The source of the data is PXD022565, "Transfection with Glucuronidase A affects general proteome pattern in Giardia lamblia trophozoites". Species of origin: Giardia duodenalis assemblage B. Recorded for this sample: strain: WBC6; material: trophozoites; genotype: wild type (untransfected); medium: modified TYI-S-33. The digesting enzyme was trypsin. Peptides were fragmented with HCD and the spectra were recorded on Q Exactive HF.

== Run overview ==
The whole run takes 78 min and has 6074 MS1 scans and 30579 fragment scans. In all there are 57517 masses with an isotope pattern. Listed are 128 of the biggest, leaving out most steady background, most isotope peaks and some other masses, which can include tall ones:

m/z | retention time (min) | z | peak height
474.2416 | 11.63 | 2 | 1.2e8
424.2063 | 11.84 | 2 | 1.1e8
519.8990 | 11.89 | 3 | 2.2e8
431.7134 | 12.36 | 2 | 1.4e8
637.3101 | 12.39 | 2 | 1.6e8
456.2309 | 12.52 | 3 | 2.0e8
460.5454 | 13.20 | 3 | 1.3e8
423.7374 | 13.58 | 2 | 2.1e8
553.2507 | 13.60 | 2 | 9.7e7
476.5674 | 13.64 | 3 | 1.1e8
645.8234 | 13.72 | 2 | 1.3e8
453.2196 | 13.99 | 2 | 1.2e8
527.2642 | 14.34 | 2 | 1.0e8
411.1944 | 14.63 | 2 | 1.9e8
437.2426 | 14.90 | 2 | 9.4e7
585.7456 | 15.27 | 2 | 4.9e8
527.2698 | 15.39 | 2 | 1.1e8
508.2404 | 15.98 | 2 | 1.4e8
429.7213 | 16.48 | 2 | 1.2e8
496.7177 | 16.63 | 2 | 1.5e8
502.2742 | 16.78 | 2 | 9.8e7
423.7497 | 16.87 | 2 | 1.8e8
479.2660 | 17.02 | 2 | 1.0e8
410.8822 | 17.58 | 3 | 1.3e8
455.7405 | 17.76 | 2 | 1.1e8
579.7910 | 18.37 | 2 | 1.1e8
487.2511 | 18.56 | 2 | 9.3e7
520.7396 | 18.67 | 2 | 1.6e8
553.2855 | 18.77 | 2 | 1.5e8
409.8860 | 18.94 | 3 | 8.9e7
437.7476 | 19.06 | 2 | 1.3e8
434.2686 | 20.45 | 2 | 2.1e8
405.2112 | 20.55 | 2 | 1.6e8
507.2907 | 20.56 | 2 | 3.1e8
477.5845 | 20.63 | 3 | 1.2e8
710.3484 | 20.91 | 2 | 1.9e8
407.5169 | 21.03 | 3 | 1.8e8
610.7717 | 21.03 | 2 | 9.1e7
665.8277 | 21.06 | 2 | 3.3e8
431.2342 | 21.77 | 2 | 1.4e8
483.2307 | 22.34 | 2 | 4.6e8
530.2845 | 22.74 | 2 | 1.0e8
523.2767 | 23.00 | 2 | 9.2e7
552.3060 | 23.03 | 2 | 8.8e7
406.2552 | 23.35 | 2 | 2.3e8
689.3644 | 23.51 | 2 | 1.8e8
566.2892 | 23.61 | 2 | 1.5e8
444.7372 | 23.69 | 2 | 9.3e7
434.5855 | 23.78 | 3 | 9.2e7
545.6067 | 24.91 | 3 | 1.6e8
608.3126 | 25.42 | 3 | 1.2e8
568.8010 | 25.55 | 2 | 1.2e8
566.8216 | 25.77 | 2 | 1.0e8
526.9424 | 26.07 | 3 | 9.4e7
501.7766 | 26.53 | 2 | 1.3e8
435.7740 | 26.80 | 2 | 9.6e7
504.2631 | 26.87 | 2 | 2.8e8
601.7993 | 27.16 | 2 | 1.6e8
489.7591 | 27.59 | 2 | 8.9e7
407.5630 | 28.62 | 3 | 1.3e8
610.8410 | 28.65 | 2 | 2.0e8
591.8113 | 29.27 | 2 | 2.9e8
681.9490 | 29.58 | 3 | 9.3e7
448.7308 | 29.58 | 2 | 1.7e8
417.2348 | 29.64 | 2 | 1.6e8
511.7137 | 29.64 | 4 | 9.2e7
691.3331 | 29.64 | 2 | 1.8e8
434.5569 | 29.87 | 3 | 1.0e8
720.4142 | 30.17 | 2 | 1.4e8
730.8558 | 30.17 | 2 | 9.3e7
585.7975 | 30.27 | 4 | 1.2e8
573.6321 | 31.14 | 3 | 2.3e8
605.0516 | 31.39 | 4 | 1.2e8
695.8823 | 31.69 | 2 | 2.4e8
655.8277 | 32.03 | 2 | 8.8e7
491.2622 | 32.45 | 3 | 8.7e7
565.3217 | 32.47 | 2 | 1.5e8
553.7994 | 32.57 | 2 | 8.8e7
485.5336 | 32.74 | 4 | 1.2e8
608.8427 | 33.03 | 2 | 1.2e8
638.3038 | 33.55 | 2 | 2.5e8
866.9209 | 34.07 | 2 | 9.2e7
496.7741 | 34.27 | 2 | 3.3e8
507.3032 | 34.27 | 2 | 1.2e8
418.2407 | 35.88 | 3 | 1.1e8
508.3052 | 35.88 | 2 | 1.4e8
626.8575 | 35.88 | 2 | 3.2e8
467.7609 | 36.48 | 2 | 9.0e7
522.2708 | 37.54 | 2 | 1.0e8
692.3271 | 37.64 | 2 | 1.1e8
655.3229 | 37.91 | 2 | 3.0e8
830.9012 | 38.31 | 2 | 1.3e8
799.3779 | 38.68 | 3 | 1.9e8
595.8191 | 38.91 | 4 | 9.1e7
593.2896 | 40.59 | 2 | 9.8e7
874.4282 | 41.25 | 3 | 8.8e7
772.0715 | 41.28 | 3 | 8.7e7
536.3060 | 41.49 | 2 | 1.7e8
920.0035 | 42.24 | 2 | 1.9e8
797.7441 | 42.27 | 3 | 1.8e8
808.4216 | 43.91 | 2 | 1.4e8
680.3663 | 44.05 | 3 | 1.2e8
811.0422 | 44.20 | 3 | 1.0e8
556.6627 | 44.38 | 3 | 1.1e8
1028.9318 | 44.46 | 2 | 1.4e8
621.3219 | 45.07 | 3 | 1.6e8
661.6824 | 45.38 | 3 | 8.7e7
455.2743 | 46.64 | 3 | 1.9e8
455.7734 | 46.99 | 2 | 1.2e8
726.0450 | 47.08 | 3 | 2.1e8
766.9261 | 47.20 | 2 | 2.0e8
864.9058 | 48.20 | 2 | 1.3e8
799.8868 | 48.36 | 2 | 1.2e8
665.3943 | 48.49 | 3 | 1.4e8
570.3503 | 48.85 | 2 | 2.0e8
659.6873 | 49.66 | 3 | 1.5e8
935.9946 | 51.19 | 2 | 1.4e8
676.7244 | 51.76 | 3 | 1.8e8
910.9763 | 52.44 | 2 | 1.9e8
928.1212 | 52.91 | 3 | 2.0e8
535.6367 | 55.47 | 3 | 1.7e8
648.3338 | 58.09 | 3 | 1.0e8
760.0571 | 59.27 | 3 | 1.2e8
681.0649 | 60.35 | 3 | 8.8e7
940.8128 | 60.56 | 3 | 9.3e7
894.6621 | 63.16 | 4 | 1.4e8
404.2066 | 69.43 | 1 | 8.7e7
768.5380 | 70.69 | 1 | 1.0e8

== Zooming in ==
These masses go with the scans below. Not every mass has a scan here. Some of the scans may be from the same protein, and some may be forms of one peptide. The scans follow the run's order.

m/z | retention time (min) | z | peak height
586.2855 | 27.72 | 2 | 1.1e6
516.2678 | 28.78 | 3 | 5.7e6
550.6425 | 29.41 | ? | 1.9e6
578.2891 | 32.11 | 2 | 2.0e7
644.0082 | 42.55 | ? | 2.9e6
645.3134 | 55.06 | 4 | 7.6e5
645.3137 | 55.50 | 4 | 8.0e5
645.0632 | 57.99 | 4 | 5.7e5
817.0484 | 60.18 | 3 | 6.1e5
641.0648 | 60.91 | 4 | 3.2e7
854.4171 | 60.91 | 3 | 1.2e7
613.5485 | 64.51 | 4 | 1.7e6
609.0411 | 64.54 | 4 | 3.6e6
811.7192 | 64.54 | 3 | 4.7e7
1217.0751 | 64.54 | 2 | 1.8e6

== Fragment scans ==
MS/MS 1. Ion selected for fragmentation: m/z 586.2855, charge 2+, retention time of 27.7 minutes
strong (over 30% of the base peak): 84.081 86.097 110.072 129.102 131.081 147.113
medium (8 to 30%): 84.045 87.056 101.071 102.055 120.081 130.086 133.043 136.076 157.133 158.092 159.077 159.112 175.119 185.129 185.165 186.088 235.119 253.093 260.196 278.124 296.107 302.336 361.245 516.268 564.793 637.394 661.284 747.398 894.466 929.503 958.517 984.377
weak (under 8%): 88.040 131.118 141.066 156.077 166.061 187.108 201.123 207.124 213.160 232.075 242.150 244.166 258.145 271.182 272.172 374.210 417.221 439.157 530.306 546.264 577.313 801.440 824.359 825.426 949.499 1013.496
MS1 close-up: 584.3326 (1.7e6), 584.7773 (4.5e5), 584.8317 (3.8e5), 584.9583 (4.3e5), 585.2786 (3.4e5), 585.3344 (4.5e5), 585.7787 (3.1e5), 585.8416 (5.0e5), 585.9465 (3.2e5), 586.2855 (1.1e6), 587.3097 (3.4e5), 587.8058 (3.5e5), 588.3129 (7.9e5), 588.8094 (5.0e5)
Interpretation: SADNM[+15.9949]YLTIK, probability 0.99
From: Beta-giardin (QR46_3382, A0A132NR71)
Matched peaks: Imm-K-NH3 at 84.081, Imm-L/I at 86.097, Imm-N at 87.056, Imm-D at 88.040, y1-H2O+ at 129.102, y1-NH3+ at 130.086, a2+ at 131.081, Imm-Y at 136.076, b2-H2O+ at 141.066, y1+ at 147.113, b2+ at 159.077, y2+ at 260.196, y3+ at 361.245, y5+ at 637.394, y8-CH4SO+ at 949.499, y8+ at 1013.496

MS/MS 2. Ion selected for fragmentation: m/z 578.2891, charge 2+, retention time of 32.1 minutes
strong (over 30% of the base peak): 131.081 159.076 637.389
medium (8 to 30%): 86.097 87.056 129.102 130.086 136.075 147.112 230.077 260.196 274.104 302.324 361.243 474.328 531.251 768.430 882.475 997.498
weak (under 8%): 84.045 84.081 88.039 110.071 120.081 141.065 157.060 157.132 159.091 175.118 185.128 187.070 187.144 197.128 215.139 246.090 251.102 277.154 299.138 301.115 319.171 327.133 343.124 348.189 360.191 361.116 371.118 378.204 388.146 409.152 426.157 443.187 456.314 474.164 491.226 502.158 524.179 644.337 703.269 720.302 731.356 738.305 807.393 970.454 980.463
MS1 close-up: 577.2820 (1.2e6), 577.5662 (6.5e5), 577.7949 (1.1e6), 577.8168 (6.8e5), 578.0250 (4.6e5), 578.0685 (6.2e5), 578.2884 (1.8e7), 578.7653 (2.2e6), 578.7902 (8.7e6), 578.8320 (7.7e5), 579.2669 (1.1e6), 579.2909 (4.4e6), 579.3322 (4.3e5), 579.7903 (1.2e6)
Compared with scan 1, the neutral mass is about 15.99 Da lighter. The peaks in common include scan 1's b2+, y1+, y2+, y3+ and y5+. Moved by the same mass: scan 1's y8+ to 997.498.
Interpretation: SADNMYLTIK, probability 0.99
From: Beta-giardin (QR46_3382, A0A132NR71)
Matched peaks: Imm-K-NH3 at 84.081, Imm-L/I at 86.097, Imm-N at 87.056, Imm-D at 88.039, y1-H2O+ at 129.102, y1-NH3+ at 130.086, a2+ at 131.081, Imm-Y at 136.075, b2-H2O+ at 141.065, y1+ at 147.112, b2+ at 159.076, internal AD at 187.070, internal LT-CO at 187.144, internal LT-H2O at 197.128, internal LT at 215.139, internal DN at 230.077, internal NM at 246.090, y2+ at 260.196, b3+ at 274.104, internal YL at 277.154, internal ADN at 301.115, internal YLT-H2O at 360.191, internal DNM at 361.116, y3+ at 361.243, b4-NH3+ at 371.118, internal YLT at 378.204, b4+ at 388.146, internal NMY at 409.152, y4-H2O+ at 456.314, y4+ at 474.328, b5-NH3+ at 502.158, internal DNMY at 524.179, y5+ at 637.389, y6+ at 768.430, y7+ at 882.475, y8+ at 997.498

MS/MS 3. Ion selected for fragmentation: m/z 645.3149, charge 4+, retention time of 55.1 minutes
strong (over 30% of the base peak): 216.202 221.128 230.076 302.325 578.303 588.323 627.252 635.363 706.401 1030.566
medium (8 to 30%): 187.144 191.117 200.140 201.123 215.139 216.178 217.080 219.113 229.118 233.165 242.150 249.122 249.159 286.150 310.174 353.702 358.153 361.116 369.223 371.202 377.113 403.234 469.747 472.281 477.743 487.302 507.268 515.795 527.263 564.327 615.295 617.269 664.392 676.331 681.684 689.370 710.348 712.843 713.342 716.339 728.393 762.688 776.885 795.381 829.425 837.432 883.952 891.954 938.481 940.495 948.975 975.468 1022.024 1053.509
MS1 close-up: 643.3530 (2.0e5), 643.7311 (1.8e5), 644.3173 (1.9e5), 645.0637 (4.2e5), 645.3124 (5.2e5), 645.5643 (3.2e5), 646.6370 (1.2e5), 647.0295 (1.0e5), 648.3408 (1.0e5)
Interpretation: SADNM[+15.9949]YLTIKEEIDTMAANFRK via the M+1 peak, probability 0.75 / SADDM[+15.9949]YLTIKEEIDTMAANFRK, probability 0.10
From: Beta-giardin (QR46_3382, A0A132NR71), if the peptide is right
Matched peaks (first sequence): y6++ at 353.702, internal DNM[+15.9949] at 377.113, y8++ at 469.747, y9++ at 527.263, y4+ at 564.327, y5+ at 635.363, y17+++ at 681.684, y6-NH3+ at 689.370, y6+ at 706.401, y12++ at 712.843, y12++ iso1 at 713.342, y13++ at 776.885, y7+ at 837.432, y15++ at 883.952, y8+ at 938.481, y16++ at 940.495, y17++ at 1022.024, y9+ at 1053.509

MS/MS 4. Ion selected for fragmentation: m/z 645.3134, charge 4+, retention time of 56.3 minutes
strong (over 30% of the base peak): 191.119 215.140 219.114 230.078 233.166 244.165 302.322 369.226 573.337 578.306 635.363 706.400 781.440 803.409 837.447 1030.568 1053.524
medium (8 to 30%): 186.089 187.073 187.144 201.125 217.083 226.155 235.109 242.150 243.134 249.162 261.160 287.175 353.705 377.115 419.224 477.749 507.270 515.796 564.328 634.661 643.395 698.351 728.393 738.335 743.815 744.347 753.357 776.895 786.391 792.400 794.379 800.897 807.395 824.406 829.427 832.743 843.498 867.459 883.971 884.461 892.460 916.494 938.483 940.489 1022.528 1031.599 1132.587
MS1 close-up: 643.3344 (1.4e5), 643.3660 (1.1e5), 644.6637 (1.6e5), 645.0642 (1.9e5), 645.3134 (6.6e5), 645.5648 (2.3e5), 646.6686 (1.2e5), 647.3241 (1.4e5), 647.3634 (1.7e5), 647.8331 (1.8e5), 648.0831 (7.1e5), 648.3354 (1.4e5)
Interpretation: SADDM[+15.9949]YLTIKEEIDTMAANFRK, probability 0.50 / SADNM[+15.9949]YLTIKEEIDTMAANFRK via the M+1 peak, probability 0.40
From: Beta-giardin (QR46_3382, A0A132NR71) (or a close relative), if the peptide is right
Matched peaks (first sequence): y6++ at 353.705, y7++ at 419.224, y4+ at 564.328, y5+ at 635.363, y6+ at 706.400, y13++ at 776.895, y20+++ at 807.395, y7+ at 837.447, y15++ at 883.971, y8+ at 938.483, y16++ at 940.489, y9+ at 1053.524

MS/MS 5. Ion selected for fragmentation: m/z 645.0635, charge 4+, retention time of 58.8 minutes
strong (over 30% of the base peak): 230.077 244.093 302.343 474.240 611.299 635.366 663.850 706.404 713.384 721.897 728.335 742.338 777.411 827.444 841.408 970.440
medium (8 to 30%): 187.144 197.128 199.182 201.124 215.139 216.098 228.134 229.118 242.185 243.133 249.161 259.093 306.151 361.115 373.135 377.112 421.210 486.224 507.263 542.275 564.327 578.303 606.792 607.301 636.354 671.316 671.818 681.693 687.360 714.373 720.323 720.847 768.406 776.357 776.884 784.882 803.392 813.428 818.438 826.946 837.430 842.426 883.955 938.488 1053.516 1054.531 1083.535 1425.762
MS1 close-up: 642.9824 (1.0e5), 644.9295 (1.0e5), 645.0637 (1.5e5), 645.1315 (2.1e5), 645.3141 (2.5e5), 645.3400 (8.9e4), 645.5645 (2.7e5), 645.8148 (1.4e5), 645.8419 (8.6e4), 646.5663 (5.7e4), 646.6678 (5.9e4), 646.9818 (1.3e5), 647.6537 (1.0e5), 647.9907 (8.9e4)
Interpretation: SADNM[+15.9949]YLTIKEEIDTMAANFRK, probability 0.90
From: Beta-giardin (QR46_3382, A0A132NR71)
Matched peaks: y4+ at 564.327, y5+ at 635.366, y17+++ at 681.693, y6+ at 706.404, y13++ at 776.884, y7+ at 837.430, y15++ at 883.955, y8+ at 938.488, y9+ at 1053.516

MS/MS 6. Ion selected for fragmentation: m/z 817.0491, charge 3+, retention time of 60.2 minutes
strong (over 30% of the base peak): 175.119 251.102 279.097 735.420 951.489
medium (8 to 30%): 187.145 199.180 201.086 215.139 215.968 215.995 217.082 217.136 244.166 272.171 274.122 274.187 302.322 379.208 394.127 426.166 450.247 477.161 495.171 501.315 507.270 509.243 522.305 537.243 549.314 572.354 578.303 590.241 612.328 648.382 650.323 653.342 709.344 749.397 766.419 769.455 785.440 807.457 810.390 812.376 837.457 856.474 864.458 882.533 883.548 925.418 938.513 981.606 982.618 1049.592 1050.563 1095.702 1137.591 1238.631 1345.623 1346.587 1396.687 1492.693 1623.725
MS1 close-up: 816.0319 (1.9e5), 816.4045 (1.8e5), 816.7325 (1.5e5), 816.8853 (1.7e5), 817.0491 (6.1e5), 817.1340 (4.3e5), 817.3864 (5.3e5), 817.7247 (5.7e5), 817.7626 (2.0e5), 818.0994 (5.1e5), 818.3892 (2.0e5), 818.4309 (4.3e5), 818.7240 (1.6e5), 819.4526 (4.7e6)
Relative to scan 5, the neutral mass is about 128.10 Da lighter. Moved by the same mass: that scan's y5+ to 507.270 (y4+ here), y6+ to 578.303 (y5+ here), y7+ to 709.344 (y6+ here), y8+ to 810.390 (y7+ here), y9+ to 925.418 (y8+ here).
Interpretation: SADNM[+15.9949]YLTIKEEIDTMAANFR, probability 0.90
From: Beta-giardin (QR46_3382, A0A132NR71)
Matched peaks: y1+ at 175.119, y4+ at 507.270, y5+ at 578.303, y6+ at 709.344, y7+ at 810.390, y8+ at 925.418
Likely also present: DYDTIAEMLGTTSVSEYANIVR (3+, m/z 816.73): y2+ at 274.187, b2+ at 279.097, b4+ at 495.171, y4+ at 501.315, y5+ at 572.354, y7+ at 864.458, y8+ at 951.489, y9+ at 1050.563, y10+ at 1137.591, y11+ at 1238.631

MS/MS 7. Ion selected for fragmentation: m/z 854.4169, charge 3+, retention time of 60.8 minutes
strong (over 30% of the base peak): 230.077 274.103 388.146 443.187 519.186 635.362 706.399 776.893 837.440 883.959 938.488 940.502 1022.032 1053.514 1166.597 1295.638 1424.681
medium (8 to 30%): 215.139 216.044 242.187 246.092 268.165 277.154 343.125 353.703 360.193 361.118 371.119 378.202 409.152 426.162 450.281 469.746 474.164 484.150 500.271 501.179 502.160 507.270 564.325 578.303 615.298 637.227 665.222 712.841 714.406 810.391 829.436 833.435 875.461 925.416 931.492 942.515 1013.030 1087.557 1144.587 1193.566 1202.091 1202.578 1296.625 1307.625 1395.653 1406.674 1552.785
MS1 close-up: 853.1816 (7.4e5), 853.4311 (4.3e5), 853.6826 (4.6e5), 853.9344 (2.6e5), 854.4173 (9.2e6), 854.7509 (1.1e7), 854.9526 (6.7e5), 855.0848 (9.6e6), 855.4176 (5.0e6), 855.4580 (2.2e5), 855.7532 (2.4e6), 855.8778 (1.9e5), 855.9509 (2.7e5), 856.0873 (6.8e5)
Relative to scan 5, this peptide measures about 16.00 Da lighter. Shared peaks include that scan's y4+, y5+, y6+, y7+, y8+, y9+, y13++ and y15++.
Interpretation: SADNMYLTIKEEIDTMAANFRK, probability 0.99
From: Beta-giardin (QR46_3382, A0A132NR71)
Matched peaks: internal LT at 215.139, internal DN at 230.077, internal IK at 242.187, internal NM at 246.092, b3+ at 274.103, internal YL at 277.154, y6++ at 353.703, internal YLT-H2O at 360.193, internal DNM at 361.118, b4-NH3+ at 371.119, internal YLT at 378.202, b4+ at 388.146, internal NMY at 409.152, y3+ at 450.281, y8++ at 469.746, internal IKEE at 500.271, b5-H2O+ at 501.179, b5-NH3+ at 502.160, b5+ at 519.186, y4+ at 564.325, y5+ at 635.362, b6-NH3+ at 665.222, y6+ at 706.399, y12++ at 712.841, y13++ at 776.893, y14++ at 833.435, y7+ at 837.440, y15++ at 883.959, y16-H2O++ at 931.492, y8+ at 938.488, y16++ at 940.502, y17-H2O++ at 1013.030, y17++ at 1022.032, y9+ at 1053.514, y18++ at 1087.557, y10+ at 1166.597, y20-NH3++ at 1193.566, y20++ at 1202.091, y11+ at 1295.638, b12+ at 1395.653, y12-H2O+ at 1406.674, y12+ at 1424.681, y13+ at 1552.785

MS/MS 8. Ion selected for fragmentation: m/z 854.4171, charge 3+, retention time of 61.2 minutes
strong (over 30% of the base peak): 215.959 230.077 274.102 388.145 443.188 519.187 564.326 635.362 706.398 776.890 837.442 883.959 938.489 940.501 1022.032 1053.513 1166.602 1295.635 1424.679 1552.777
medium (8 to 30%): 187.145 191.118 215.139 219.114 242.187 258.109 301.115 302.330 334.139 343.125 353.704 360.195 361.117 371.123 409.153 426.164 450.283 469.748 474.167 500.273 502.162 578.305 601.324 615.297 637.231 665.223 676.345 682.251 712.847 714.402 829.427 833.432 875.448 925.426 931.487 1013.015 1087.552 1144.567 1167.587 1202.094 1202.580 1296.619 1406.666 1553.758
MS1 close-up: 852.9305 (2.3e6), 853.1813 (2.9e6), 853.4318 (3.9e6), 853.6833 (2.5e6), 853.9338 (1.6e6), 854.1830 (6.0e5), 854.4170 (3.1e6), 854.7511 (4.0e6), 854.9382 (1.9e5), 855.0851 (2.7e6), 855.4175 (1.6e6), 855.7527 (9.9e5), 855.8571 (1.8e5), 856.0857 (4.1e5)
The same precursor as scan 7 and at about the same time. The peaks in common include that scan's y13+, y13++, y14++, y15++, y16++, y17++, y18++ and y20++.
Interpretation: SADNMYLTIKEEIDTMAANFRK, probability 0.99
From: Beta-giardin (QR46_3382, A0A132NR71)
Matched peaks: internal LT-CO at 187.145, internal LT at 215.139, internal DN at 230.077, internal IK at 242.187, b3+ at 274.102, internal ADN at 301.115, y6++ at 353.704, internal DNM at 361.117, b4-NH3+ at 371.123, b4+ at 388.145, internal NMY at 409.153, y3+ at 450.283, y8++ at 469.748, internal IKEE at 500.273, b5-NH3+ at 502.162, b5+ at 519.187, y4+ at 564.326, y5+ at 635.362, b6-NH3+ at 665.223, b6+ at 682.251, y6+ at 706.398, y12++ at 712.847, y13++ at 776.890, y14++ at 833.432, y7+ at 837.442, y15-NH3++ at 875.448, y15++ at 883.959, y16-H2O++ at 931.487, y8+ at 938.489, y16++ at 940.501, y17++ at 1022.032, y9+ at 1053.513, y18++ at 1087.552, y19++ at 1144.567, y10+ at 1166.602, y20++ at 1202.094, y11+ at 1295.635, y12-H2O+ at 1406.666, y12+ at 1424.679, y13+ at 1552.777

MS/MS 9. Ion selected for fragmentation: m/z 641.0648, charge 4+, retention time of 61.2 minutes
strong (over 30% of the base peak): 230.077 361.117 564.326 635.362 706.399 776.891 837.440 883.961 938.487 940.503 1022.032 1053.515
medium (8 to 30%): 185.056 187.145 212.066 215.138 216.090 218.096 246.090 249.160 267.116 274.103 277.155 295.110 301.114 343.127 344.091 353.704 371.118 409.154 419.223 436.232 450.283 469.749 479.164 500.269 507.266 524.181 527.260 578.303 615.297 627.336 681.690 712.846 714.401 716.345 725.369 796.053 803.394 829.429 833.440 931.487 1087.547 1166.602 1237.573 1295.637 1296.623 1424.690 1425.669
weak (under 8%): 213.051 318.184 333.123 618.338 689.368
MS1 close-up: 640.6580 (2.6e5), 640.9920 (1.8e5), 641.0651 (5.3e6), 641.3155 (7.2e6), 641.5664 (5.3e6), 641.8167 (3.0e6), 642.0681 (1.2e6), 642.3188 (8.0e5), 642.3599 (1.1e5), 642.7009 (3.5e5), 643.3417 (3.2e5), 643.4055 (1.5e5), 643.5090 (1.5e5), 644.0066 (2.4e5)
Same neutral mass as scan 8, in a different charge state and at about the same time. Shared peaks include scan 8's y12+, y12++, y13++, y14++, y15++, y16++, y17++ and y18++.
Interpretation: SADNMYLTIKEEIDTMAANFRK, probability 0.99
From: Beta-giardin (QR46_3382, A0A132NR71)
Matched peaks: internal LT-CO at 187.145, internal LT at 215.138, internal NM-CO at 218.096, internal DN at 230.077, internal NM at 246.090, internal YL-CO at 249.160, internal MY-CO at 267.116, b3+ at 274.103, internal YL at 277.155, internal MY at 295.110, internal ADN at 301.114, y5++ at 318.184, y6++ at 353.704, internal DNM at 361.117, b4-NH3+ at 371.118, internal NMY at 409.154, y7++ at 419.223, y3+ at 450.283, y8++ at 469.749, internal IKEE at 500.269, internal DNMY at 524.181, y9++ at 527.260, y4+ at 564.326, y5-NH3+ at 618.338, y16+++ at 627.336, y5+ at 635.362, y17+++ at 681.690, y6-NH3+ at 689.368, y6+ at 706.399, y12++ at 712.846, y18+++ at 725.369, y13++ at 776.891, y14++ at 833.440, y7+ at 837.440, y15++ at 883.961, y16-H2O++ at 931.487, y8+ at 938.487, y16++ at 940.503, y17++ at 1022.032, y9+ at 1053.515, y18++ at 1087.547, y10+ at 1166.602, y11+ at 1295.637, y12+ at 1424.690

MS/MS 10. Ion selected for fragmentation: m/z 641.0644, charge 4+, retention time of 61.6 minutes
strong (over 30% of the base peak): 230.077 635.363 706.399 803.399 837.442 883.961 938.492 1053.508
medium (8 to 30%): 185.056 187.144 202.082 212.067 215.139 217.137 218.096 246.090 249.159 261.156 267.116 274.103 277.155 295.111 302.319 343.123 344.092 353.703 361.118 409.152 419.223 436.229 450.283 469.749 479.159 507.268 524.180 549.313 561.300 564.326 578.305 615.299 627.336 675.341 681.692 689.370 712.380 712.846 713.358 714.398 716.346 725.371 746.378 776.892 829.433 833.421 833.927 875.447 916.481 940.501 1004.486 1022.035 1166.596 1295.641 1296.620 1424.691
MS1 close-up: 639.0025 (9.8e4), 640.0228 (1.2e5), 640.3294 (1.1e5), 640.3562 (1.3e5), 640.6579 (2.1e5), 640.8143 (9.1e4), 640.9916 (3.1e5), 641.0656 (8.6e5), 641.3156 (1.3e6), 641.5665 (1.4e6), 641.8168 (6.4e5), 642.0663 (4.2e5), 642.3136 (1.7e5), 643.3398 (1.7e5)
Same neutral mass as scan 7, at another charge. Shared peaks include scan 7's y10+, y11+, y12+, y12++, y13++, y15++, y16++ and y17++.
Interpretation: SADNMYLTIKEEIDTMAANFRK, probability 0.99
From: Beta-giardin (QR46_3382, A0A132NR71)
Matched peaks: internal LT-CO at 187.144, internal DN-CO at 202.082, internal LT at 215.139, internal NM-CO at 218.096, internal DN at 230.077, internal NM at 246.090, internal YL-CO at 249.159, internal MY-CO at 267.116, b3+ at 274.103, internal YL at 277.155, internal MY at 295.111, y6++ at 353.703, internal DNM at 361.118, internal NMY at 409.152, y7++ at 419.223, y3+ at 450.283, y8++ at 469.749, internal DNMY at 524.180, y4+ at 564.326, y16+++ at 627.336, y5+ at 635.363, y17+++ at 681.692, y6-NH3+ at 689.370, y6+ at 706.399, y12++ at 712.846, y18+++ at 725.371, y13++ at 776.892, y7+ at 837.442, y15-NH3++ at 875.447, y15++ at 883.961, y8+ at 938.492, y16++ at 940.501, y17++ at 1022.035, y9+ at 1053.508, y10+ at 1166.596, y11+ at 1295.641, y12+ at 1424.691

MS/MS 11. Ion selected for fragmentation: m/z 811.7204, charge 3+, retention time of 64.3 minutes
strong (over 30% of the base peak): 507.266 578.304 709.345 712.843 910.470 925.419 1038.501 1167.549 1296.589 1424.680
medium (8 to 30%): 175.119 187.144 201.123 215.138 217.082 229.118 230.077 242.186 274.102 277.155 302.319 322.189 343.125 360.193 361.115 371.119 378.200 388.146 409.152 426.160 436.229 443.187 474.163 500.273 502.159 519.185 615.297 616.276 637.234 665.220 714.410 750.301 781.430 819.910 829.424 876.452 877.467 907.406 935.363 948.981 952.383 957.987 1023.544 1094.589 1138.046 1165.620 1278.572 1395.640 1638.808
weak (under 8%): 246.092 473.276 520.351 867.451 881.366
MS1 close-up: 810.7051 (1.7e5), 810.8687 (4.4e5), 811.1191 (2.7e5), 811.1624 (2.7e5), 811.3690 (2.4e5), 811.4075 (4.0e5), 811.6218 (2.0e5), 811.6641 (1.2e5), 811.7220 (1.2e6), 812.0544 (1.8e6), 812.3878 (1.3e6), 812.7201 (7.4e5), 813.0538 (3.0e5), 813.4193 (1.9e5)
Relative to scan 6, the neutral mass is about 15.99 Da lighter. Shared peaks include scan 6's y1+, y4+, y5+, y6+ and y8+.
Interpretation: SADNMYLTIKEEIDTMAANFR, probability 0.99
From: Beta-giardin (QR46_3382, A0A132NR71)
Matched peaks: y1+ at 175.119, internal LT-CO at 187.144, internal ID-CO at 201.123, internal LT at 215.138, internal DT at 217.082, internal ID at 229.118, internal DN at 230.077, internal IK at 242.186, internal NM at 246.092, b3+ at 274.102, internal YL at 277.155, y2+ at 322.189, internal YLT-H2O at 360.193, internal DNM at 361.115, b4-NH3+ at 371.119, internal YLT at 378.200, b4+ at 388.146, internal NMY at 409.152, y3+ at 436.229, internal IKEE at 500.273, b5-NH3+ at 502.159, y4+ at 507.266, b5+ at 519.185, y5+ at 578.304, b6-NH3+ at 665.220, y6+ at 709.345, y12++ at 712.843, y14++ at 819.910, y15-H2O++ at 867.451, y15++ at 876.452, y8-H2O+ at 907.406, y8+ at 925.419, y16-H2O++ at 948.981, y16++ at 957.987, y9+ at 1038.501, y19++ at 1138.046, y10+ at 1167.549, y11-H2O+ at 1278.572, y11+ at 1296.589, b12+ at 1395.640, y12+ at 1424.680, y14+ at 1638.808

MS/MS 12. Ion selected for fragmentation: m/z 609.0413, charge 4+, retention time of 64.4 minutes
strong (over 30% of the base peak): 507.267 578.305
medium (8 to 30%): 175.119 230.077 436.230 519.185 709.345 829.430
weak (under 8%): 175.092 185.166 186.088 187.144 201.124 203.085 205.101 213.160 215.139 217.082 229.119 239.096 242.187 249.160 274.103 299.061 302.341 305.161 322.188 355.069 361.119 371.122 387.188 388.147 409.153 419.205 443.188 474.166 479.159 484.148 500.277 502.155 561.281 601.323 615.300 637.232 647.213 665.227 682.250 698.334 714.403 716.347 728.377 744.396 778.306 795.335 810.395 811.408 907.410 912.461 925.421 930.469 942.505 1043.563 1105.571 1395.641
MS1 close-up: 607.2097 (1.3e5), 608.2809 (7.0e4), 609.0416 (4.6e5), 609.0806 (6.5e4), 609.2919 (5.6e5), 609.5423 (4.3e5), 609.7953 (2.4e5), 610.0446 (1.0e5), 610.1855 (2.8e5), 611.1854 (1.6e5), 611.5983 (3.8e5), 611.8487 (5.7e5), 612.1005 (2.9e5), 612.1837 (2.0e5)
The same neutral mass as scan 11, in a different charge state and at about the same time. Recurring here: scan 11's b12+, y1+, y2+, y3+, y4+, y5+, y6+ and y8+.
Interpretation: SADNMYLTIKEEIDTMAANFR, probability 0.99
From: Beta-giardin (QR46_3382, A0A132NR71)
Matched peaks: internal MA-CO at 175.092, y1+ at 175.119, internal AN at 186.088, internal LT-CO at 187.144, internal ID-CO at 201.124, internal MA at 203.085, internal LT at 215.139, internal DT at 217.082, internal ID at 229.119, internal DN at 230.077, internal IK at 242.187, b3+ at 274.103, y2-NH3+ at 305.161, y2+ at 322.188, internal DNM at 361.119, b4-NH3+ at 371.122, internal KEE at 387.188, b4+ at 388.147, internal NMY at 409.153, y3-NH3+ at 419.205, y3+ at 436.230, b5-NH3+ at 502.155, y4+ at 507.267, b5+ at 519.185, y5-NH3+ at 561.281, y5+ at 578.305, b6-NH3+ at 665.227, b6+ at 682.250, b12++ at 698.334, y6+ at 709.345, b7-NH3+ at 778.306, b7+ at 795.335, y7+ at 810.395, y8-H2O+ at 907.410, y8+ at 925.421, b12+ at 1395.641

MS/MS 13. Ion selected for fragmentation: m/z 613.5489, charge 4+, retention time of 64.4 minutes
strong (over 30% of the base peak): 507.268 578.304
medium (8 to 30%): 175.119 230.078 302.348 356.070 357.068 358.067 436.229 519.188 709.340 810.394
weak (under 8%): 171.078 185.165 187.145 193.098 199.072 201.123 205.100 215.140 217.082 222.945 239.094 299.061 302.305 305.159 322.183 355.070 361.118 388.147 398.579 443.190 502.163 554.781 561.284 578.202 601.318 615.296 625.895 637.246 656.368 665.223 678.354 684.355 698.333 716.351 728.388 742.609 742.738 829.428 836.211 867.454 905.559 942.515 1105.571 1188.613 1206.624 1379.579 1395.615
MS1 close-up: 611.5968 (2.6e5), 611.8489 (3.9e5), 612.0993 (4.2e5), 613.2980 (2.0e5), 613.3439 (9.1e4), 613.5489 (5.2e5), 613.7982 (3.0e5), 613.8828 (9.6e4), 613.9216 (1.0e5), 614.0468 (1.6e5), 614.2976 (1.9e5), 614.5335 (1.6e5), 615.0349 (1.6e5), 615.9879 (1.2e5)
Interpretation: SADNM[+15.9949]YLTIKEEIDTMAANFR via the M+2 peak, probability 0.55 / SADNMYLTIKEEIDTM[+15.9949]AANFR via the M+2 peak, probability 0.30
From: Beta-giardin (QR46_3382, A0A132NR71)
Matched peaks (first sequence): y1+ at 175.119, internal LT-CO at 187.145, internal DT-H2O at 199.072, internal LT at 215.140, internal DT at 217.082, internal DN at 230.078, y2-NH3+ at 305.159, y2+ at 322.183, b4+ at 388.147, y3+ at 436.229, y4+ at 507.268, y5-NH3+ at 561.284, y5+ at 578.304, y6+ at 709.340, y7+ at 810.394, y15-H2O++ at 867.454

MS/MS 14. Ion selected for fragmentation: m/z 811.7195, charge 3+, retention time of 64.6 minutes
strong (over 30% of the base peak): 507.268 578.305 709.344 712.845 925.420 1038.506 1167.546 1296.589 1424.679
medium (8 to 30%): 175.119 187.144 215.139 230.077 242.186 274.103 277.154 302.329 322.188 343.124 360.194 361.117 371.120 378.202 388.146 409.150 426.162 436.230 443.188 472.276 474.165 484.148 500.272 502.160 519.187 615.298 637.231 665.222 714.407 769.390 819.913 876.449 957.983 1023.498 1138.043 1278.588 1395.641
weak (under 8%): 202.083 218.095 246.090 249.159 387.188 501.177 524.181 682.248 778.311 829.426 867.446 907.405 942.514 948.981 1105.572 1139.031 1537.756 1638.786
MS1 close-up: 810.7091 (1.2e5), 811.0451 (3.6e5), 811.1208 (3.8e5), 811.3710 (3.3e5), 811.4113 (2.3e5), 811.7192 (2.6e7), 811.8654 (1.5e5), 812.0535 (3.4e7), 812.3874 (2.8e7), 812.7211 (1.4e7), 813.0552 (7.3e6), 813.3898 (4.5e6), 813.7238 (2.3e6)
The same neutral mass as scan 12, in a different charge state and at about the same time. The peaks in common include that scan's b12+, y1+, y2+, y3+, y4+, y5+, y6+ and y8+.
Interpretation: SADNMYLTIKEEIDTMAANFR, probability 0.99
From: Beta-giardin (QR46_3382, A0A132NR71)
Matched peaks: y1+ at 175.119, internal LT-CO at 187.144, internal DN-CO at 202.083, internal LT at 215.139, internal NM-CO at 218.095, internal DN at 230.077, internal IK at 242.186, internal NM at 246.090, internal YL-CO at 249.159, b3+ at 274.103, internal YL at 277.154, y2+ at 322.188, internal YLT-H2O at 360.194, internal DNM at 361.117, b4-NH3+ at 371.120, internal YLT at 378.202, internal KEE at 387.188, b4+ at 388.146, y3+ at 436.230, internal TIKE at 472.276, internal IKEE at 500.272, b5-H2O+ at 501.177, b5-NH3+ at 502.160, y4+ at 507.268, b5+ at 519.187, internal DNMY at 524.181, y5+ at 578.305, b6-NH3+ at 665.222, b6+ at 682.248, y6+ at 709.344, y12++ at 712.845, y13++ at 769.390, b7-NH3+ at 778.311, y14++ at 819.913, y15-H2O++ at 867.446, y15++ at 876.449, y8-H2O+ at 907.405, y8+ at 925.420, y16-H2O++ at 948.981, y16++ at 957.983, y17++ at 1023.498, y9+ at 1038.506, y19++ at 1138.043, y10+ at 1167.546, y11-H2O+ at 1278.588, y11+ at 1296.589, b12+ at 1395.641, y12+ at 1424.679, y13+ at 1537.756

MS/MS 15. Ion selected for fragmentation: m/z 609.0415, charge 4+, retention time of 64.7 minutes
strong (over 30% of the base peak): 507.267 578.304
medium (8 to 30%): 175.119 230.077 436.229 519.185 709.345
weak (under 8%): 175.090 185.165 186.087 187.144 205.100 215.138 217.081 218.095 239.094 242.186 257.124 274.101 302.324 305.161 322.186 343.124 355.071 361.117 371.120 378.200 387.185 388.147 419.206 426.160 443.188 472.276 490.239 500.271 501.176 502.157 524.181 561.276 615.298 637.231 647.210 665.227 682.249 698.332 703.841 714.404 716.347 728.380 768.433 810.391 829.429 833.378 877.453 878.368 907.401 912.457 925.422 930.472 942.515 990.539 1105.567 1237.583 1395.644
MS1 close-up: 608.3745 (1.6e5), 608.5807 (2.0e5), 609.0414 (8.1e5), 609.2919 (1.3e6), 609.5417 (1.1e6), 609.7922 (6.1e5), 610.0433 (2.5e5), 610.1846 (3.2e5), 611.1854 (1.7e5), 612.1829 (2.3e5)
Same neutral mass as scan 14, in a different charge state and at about the same time. Shared peaks include that scan's b12+, y1+, y2+, y3+, y4+, y5+, y6+ and y8+.
Interpretation: SADNMYLTIKEEIDTMAANFR, probability 0.99
From: Beta-giardin (QR46_3382, A0A132NR71)
Matched peaks: y1+ at 175.119, internal AN at 186.087, internal LT-CO at 187.144, internal LT at 215.138, internal DT at 217.081, internal DN at 230.077, internal IK at 242.186, internal AAN at 257.124, b3+ at 274.101, y2-NH3+ at 305.161, y2+ at 322.186, internal DNM at 361.117, b4-NH3+ at 371.120, internal YLT at 378.200, internal KEE at 387.185, b4+ at 388.147, y3-NH3+ at 419.206, y3+ at 436.229, internal TIKE at 472.276, y4-NH3+ at 490.239, internal IKEE at 500.271, b5-H2O+ at 501.176, b5-NH3+ at 502.157, y4+ at 507.267, b5+ at 519.185, internal DNMY at 524.181, y5-NH3+ at 561.276, y5+ at 578.304, b6-NH3+ at 665.227, b6+ at 682.249, b12++ at 698.332, y12-H2O++ at 703.841, y6+ at 709.345, y7+ at 810.391, b8-H2O+ at 878.368, y8-H2O+ at 907.401, y8+ at 925.422, b12+ at 1395.644

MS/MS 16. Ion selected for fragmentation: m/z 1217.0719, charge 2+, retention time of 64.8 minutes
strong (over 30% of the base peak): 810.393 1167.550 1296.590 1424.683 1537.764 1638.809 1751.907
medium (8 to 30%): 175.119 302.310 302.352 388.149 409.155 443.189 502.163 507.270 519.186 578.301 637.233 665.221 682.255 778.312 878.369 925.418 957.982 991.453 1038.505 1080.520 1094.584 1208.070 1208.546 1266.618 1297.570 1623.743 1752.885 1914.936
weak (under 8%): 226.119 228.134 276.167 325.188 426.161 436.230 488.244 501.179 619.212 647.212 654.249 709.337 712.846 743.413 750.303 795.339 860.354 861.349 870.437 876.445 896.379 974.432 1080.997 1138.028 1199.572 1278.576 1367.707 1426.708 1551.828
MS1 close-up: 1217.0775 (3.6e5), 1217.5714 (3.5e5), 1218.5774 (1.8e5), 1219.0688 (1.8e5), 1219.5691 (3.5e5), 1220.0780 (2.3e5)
The same neutral mass as scan 12, at another charge and at about the same time. Recurring here: that scan's b7+, y1+, y3+, y4+, y5+, y6+, y7+ and y8+.
Interpretation: SADNMYLTIKEEIDTMAANFR, probability 0.99
From: Beta-giardin (QR46_3382, A0A132NR71)
Matched peaks: y1+ at 175.119, b4+ at 388.149, internal NMY at 409.155, y3+ at 436.230, b5-H2O+ at 501.179, b5-NH3+ at 502.163, y4+ at 507.270, b5+ at 519.186, y5+ at 578.301, b6-NH3+ at 665.221, b6+ at 682.255, y6+ at 709.337, y12++ at 712.846, b7-NH3+ at 778.312, b7+ at 795.339, y7+ at 810.393, y15++ at 876.445, b8-H2O+ at 878.369, b8+ at 896.379, y8+ at 925.418, y16++ at 957.982, b9-H2O+ at 991.453, y9+ at 1038.505, y18++ at 1080.520, y19++ at 1138.028, y10+ at 1167.550, parent-H2O++ at 1208.070, parent-NH3++ at 1208.546, b11+ at 1266.618, y11-H2O+ at 1278.576, y11+ at 1296.590, y12+ at 1424.683, y13+ at 1537.764, b14+ at 1623.743, y14+ at 1638.809, y15+ at 1751.907, y16+ at 1914.936

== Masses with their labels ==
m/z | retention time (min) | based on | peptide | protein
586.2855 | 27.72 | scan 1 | SADNM[+15.9949]YLTIK | Beta-giardin (A0A132NR71)
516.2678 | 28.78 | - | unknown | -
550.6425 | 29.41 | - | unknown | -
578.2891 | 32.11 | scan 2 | SADNMYLTIK | Beta-giardin (A0A132NR71)
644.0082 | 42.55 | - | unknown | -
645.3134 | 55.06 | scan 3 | SADNM[+15.9949]YLTIKEEIDTMAANFRK via the M+1 peak (uncertain) | Beta-giardin (A0A132NR71), if the peptide is right
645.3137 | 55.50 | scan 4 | SADDM[+15.9949]YLTIKEEIDTMAANFRK (uncertain) | Beta-giardin (A0A132NR71) (or a close relative), if the peptide is right
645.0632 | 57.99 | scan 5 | SADNM[+15.9949]YLTIKEEIDTMAANFRK | Beta-giardin (A0A132NR71)
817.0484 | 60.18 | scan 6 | SADNM[+15.9949]YLTIKEEIDTMAANFR | Beta-giardin (A0A132NR71)
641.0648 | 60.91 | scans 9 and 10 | SADNMYLTIKEEIDTMAANFRK | Beta-giardin (A0A132NR71)
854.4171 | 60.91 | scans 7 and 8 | SADNMYLTIKEEIDTMAANFRK | Beta-giardin (A0A132NR71)
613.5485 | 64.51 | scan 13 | SADNM[+15.9949]YLTIKEEIDTMAANFR via the M+2 peak (site uncertain) | Beta-giardin (A0A132NR71)
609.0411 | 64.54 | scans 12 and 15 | SADNMYLTIKEEIDTMAANFR | Beta-giardin (A0A132NR71)
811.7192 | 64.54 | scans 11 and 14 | SADNMYLTIKEEIDTMAANFR | Beta-giardin (A0A132NR71)
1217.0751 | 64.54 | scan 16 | SADNMYLTIKEEIDTMAANFR | Beta-giardin (A0A132NR71)

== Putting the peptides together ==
- Scans 1, 2, 5, 6, 7, 8, 9, 10, 11, 12, 13, 14, 15 and 16: 3 peptides of Beta-giardin (QR46_3382, A0A132NR71). These scans cover residues 104-125 of its 282 residues. Scans 3 and 4 may belong here too.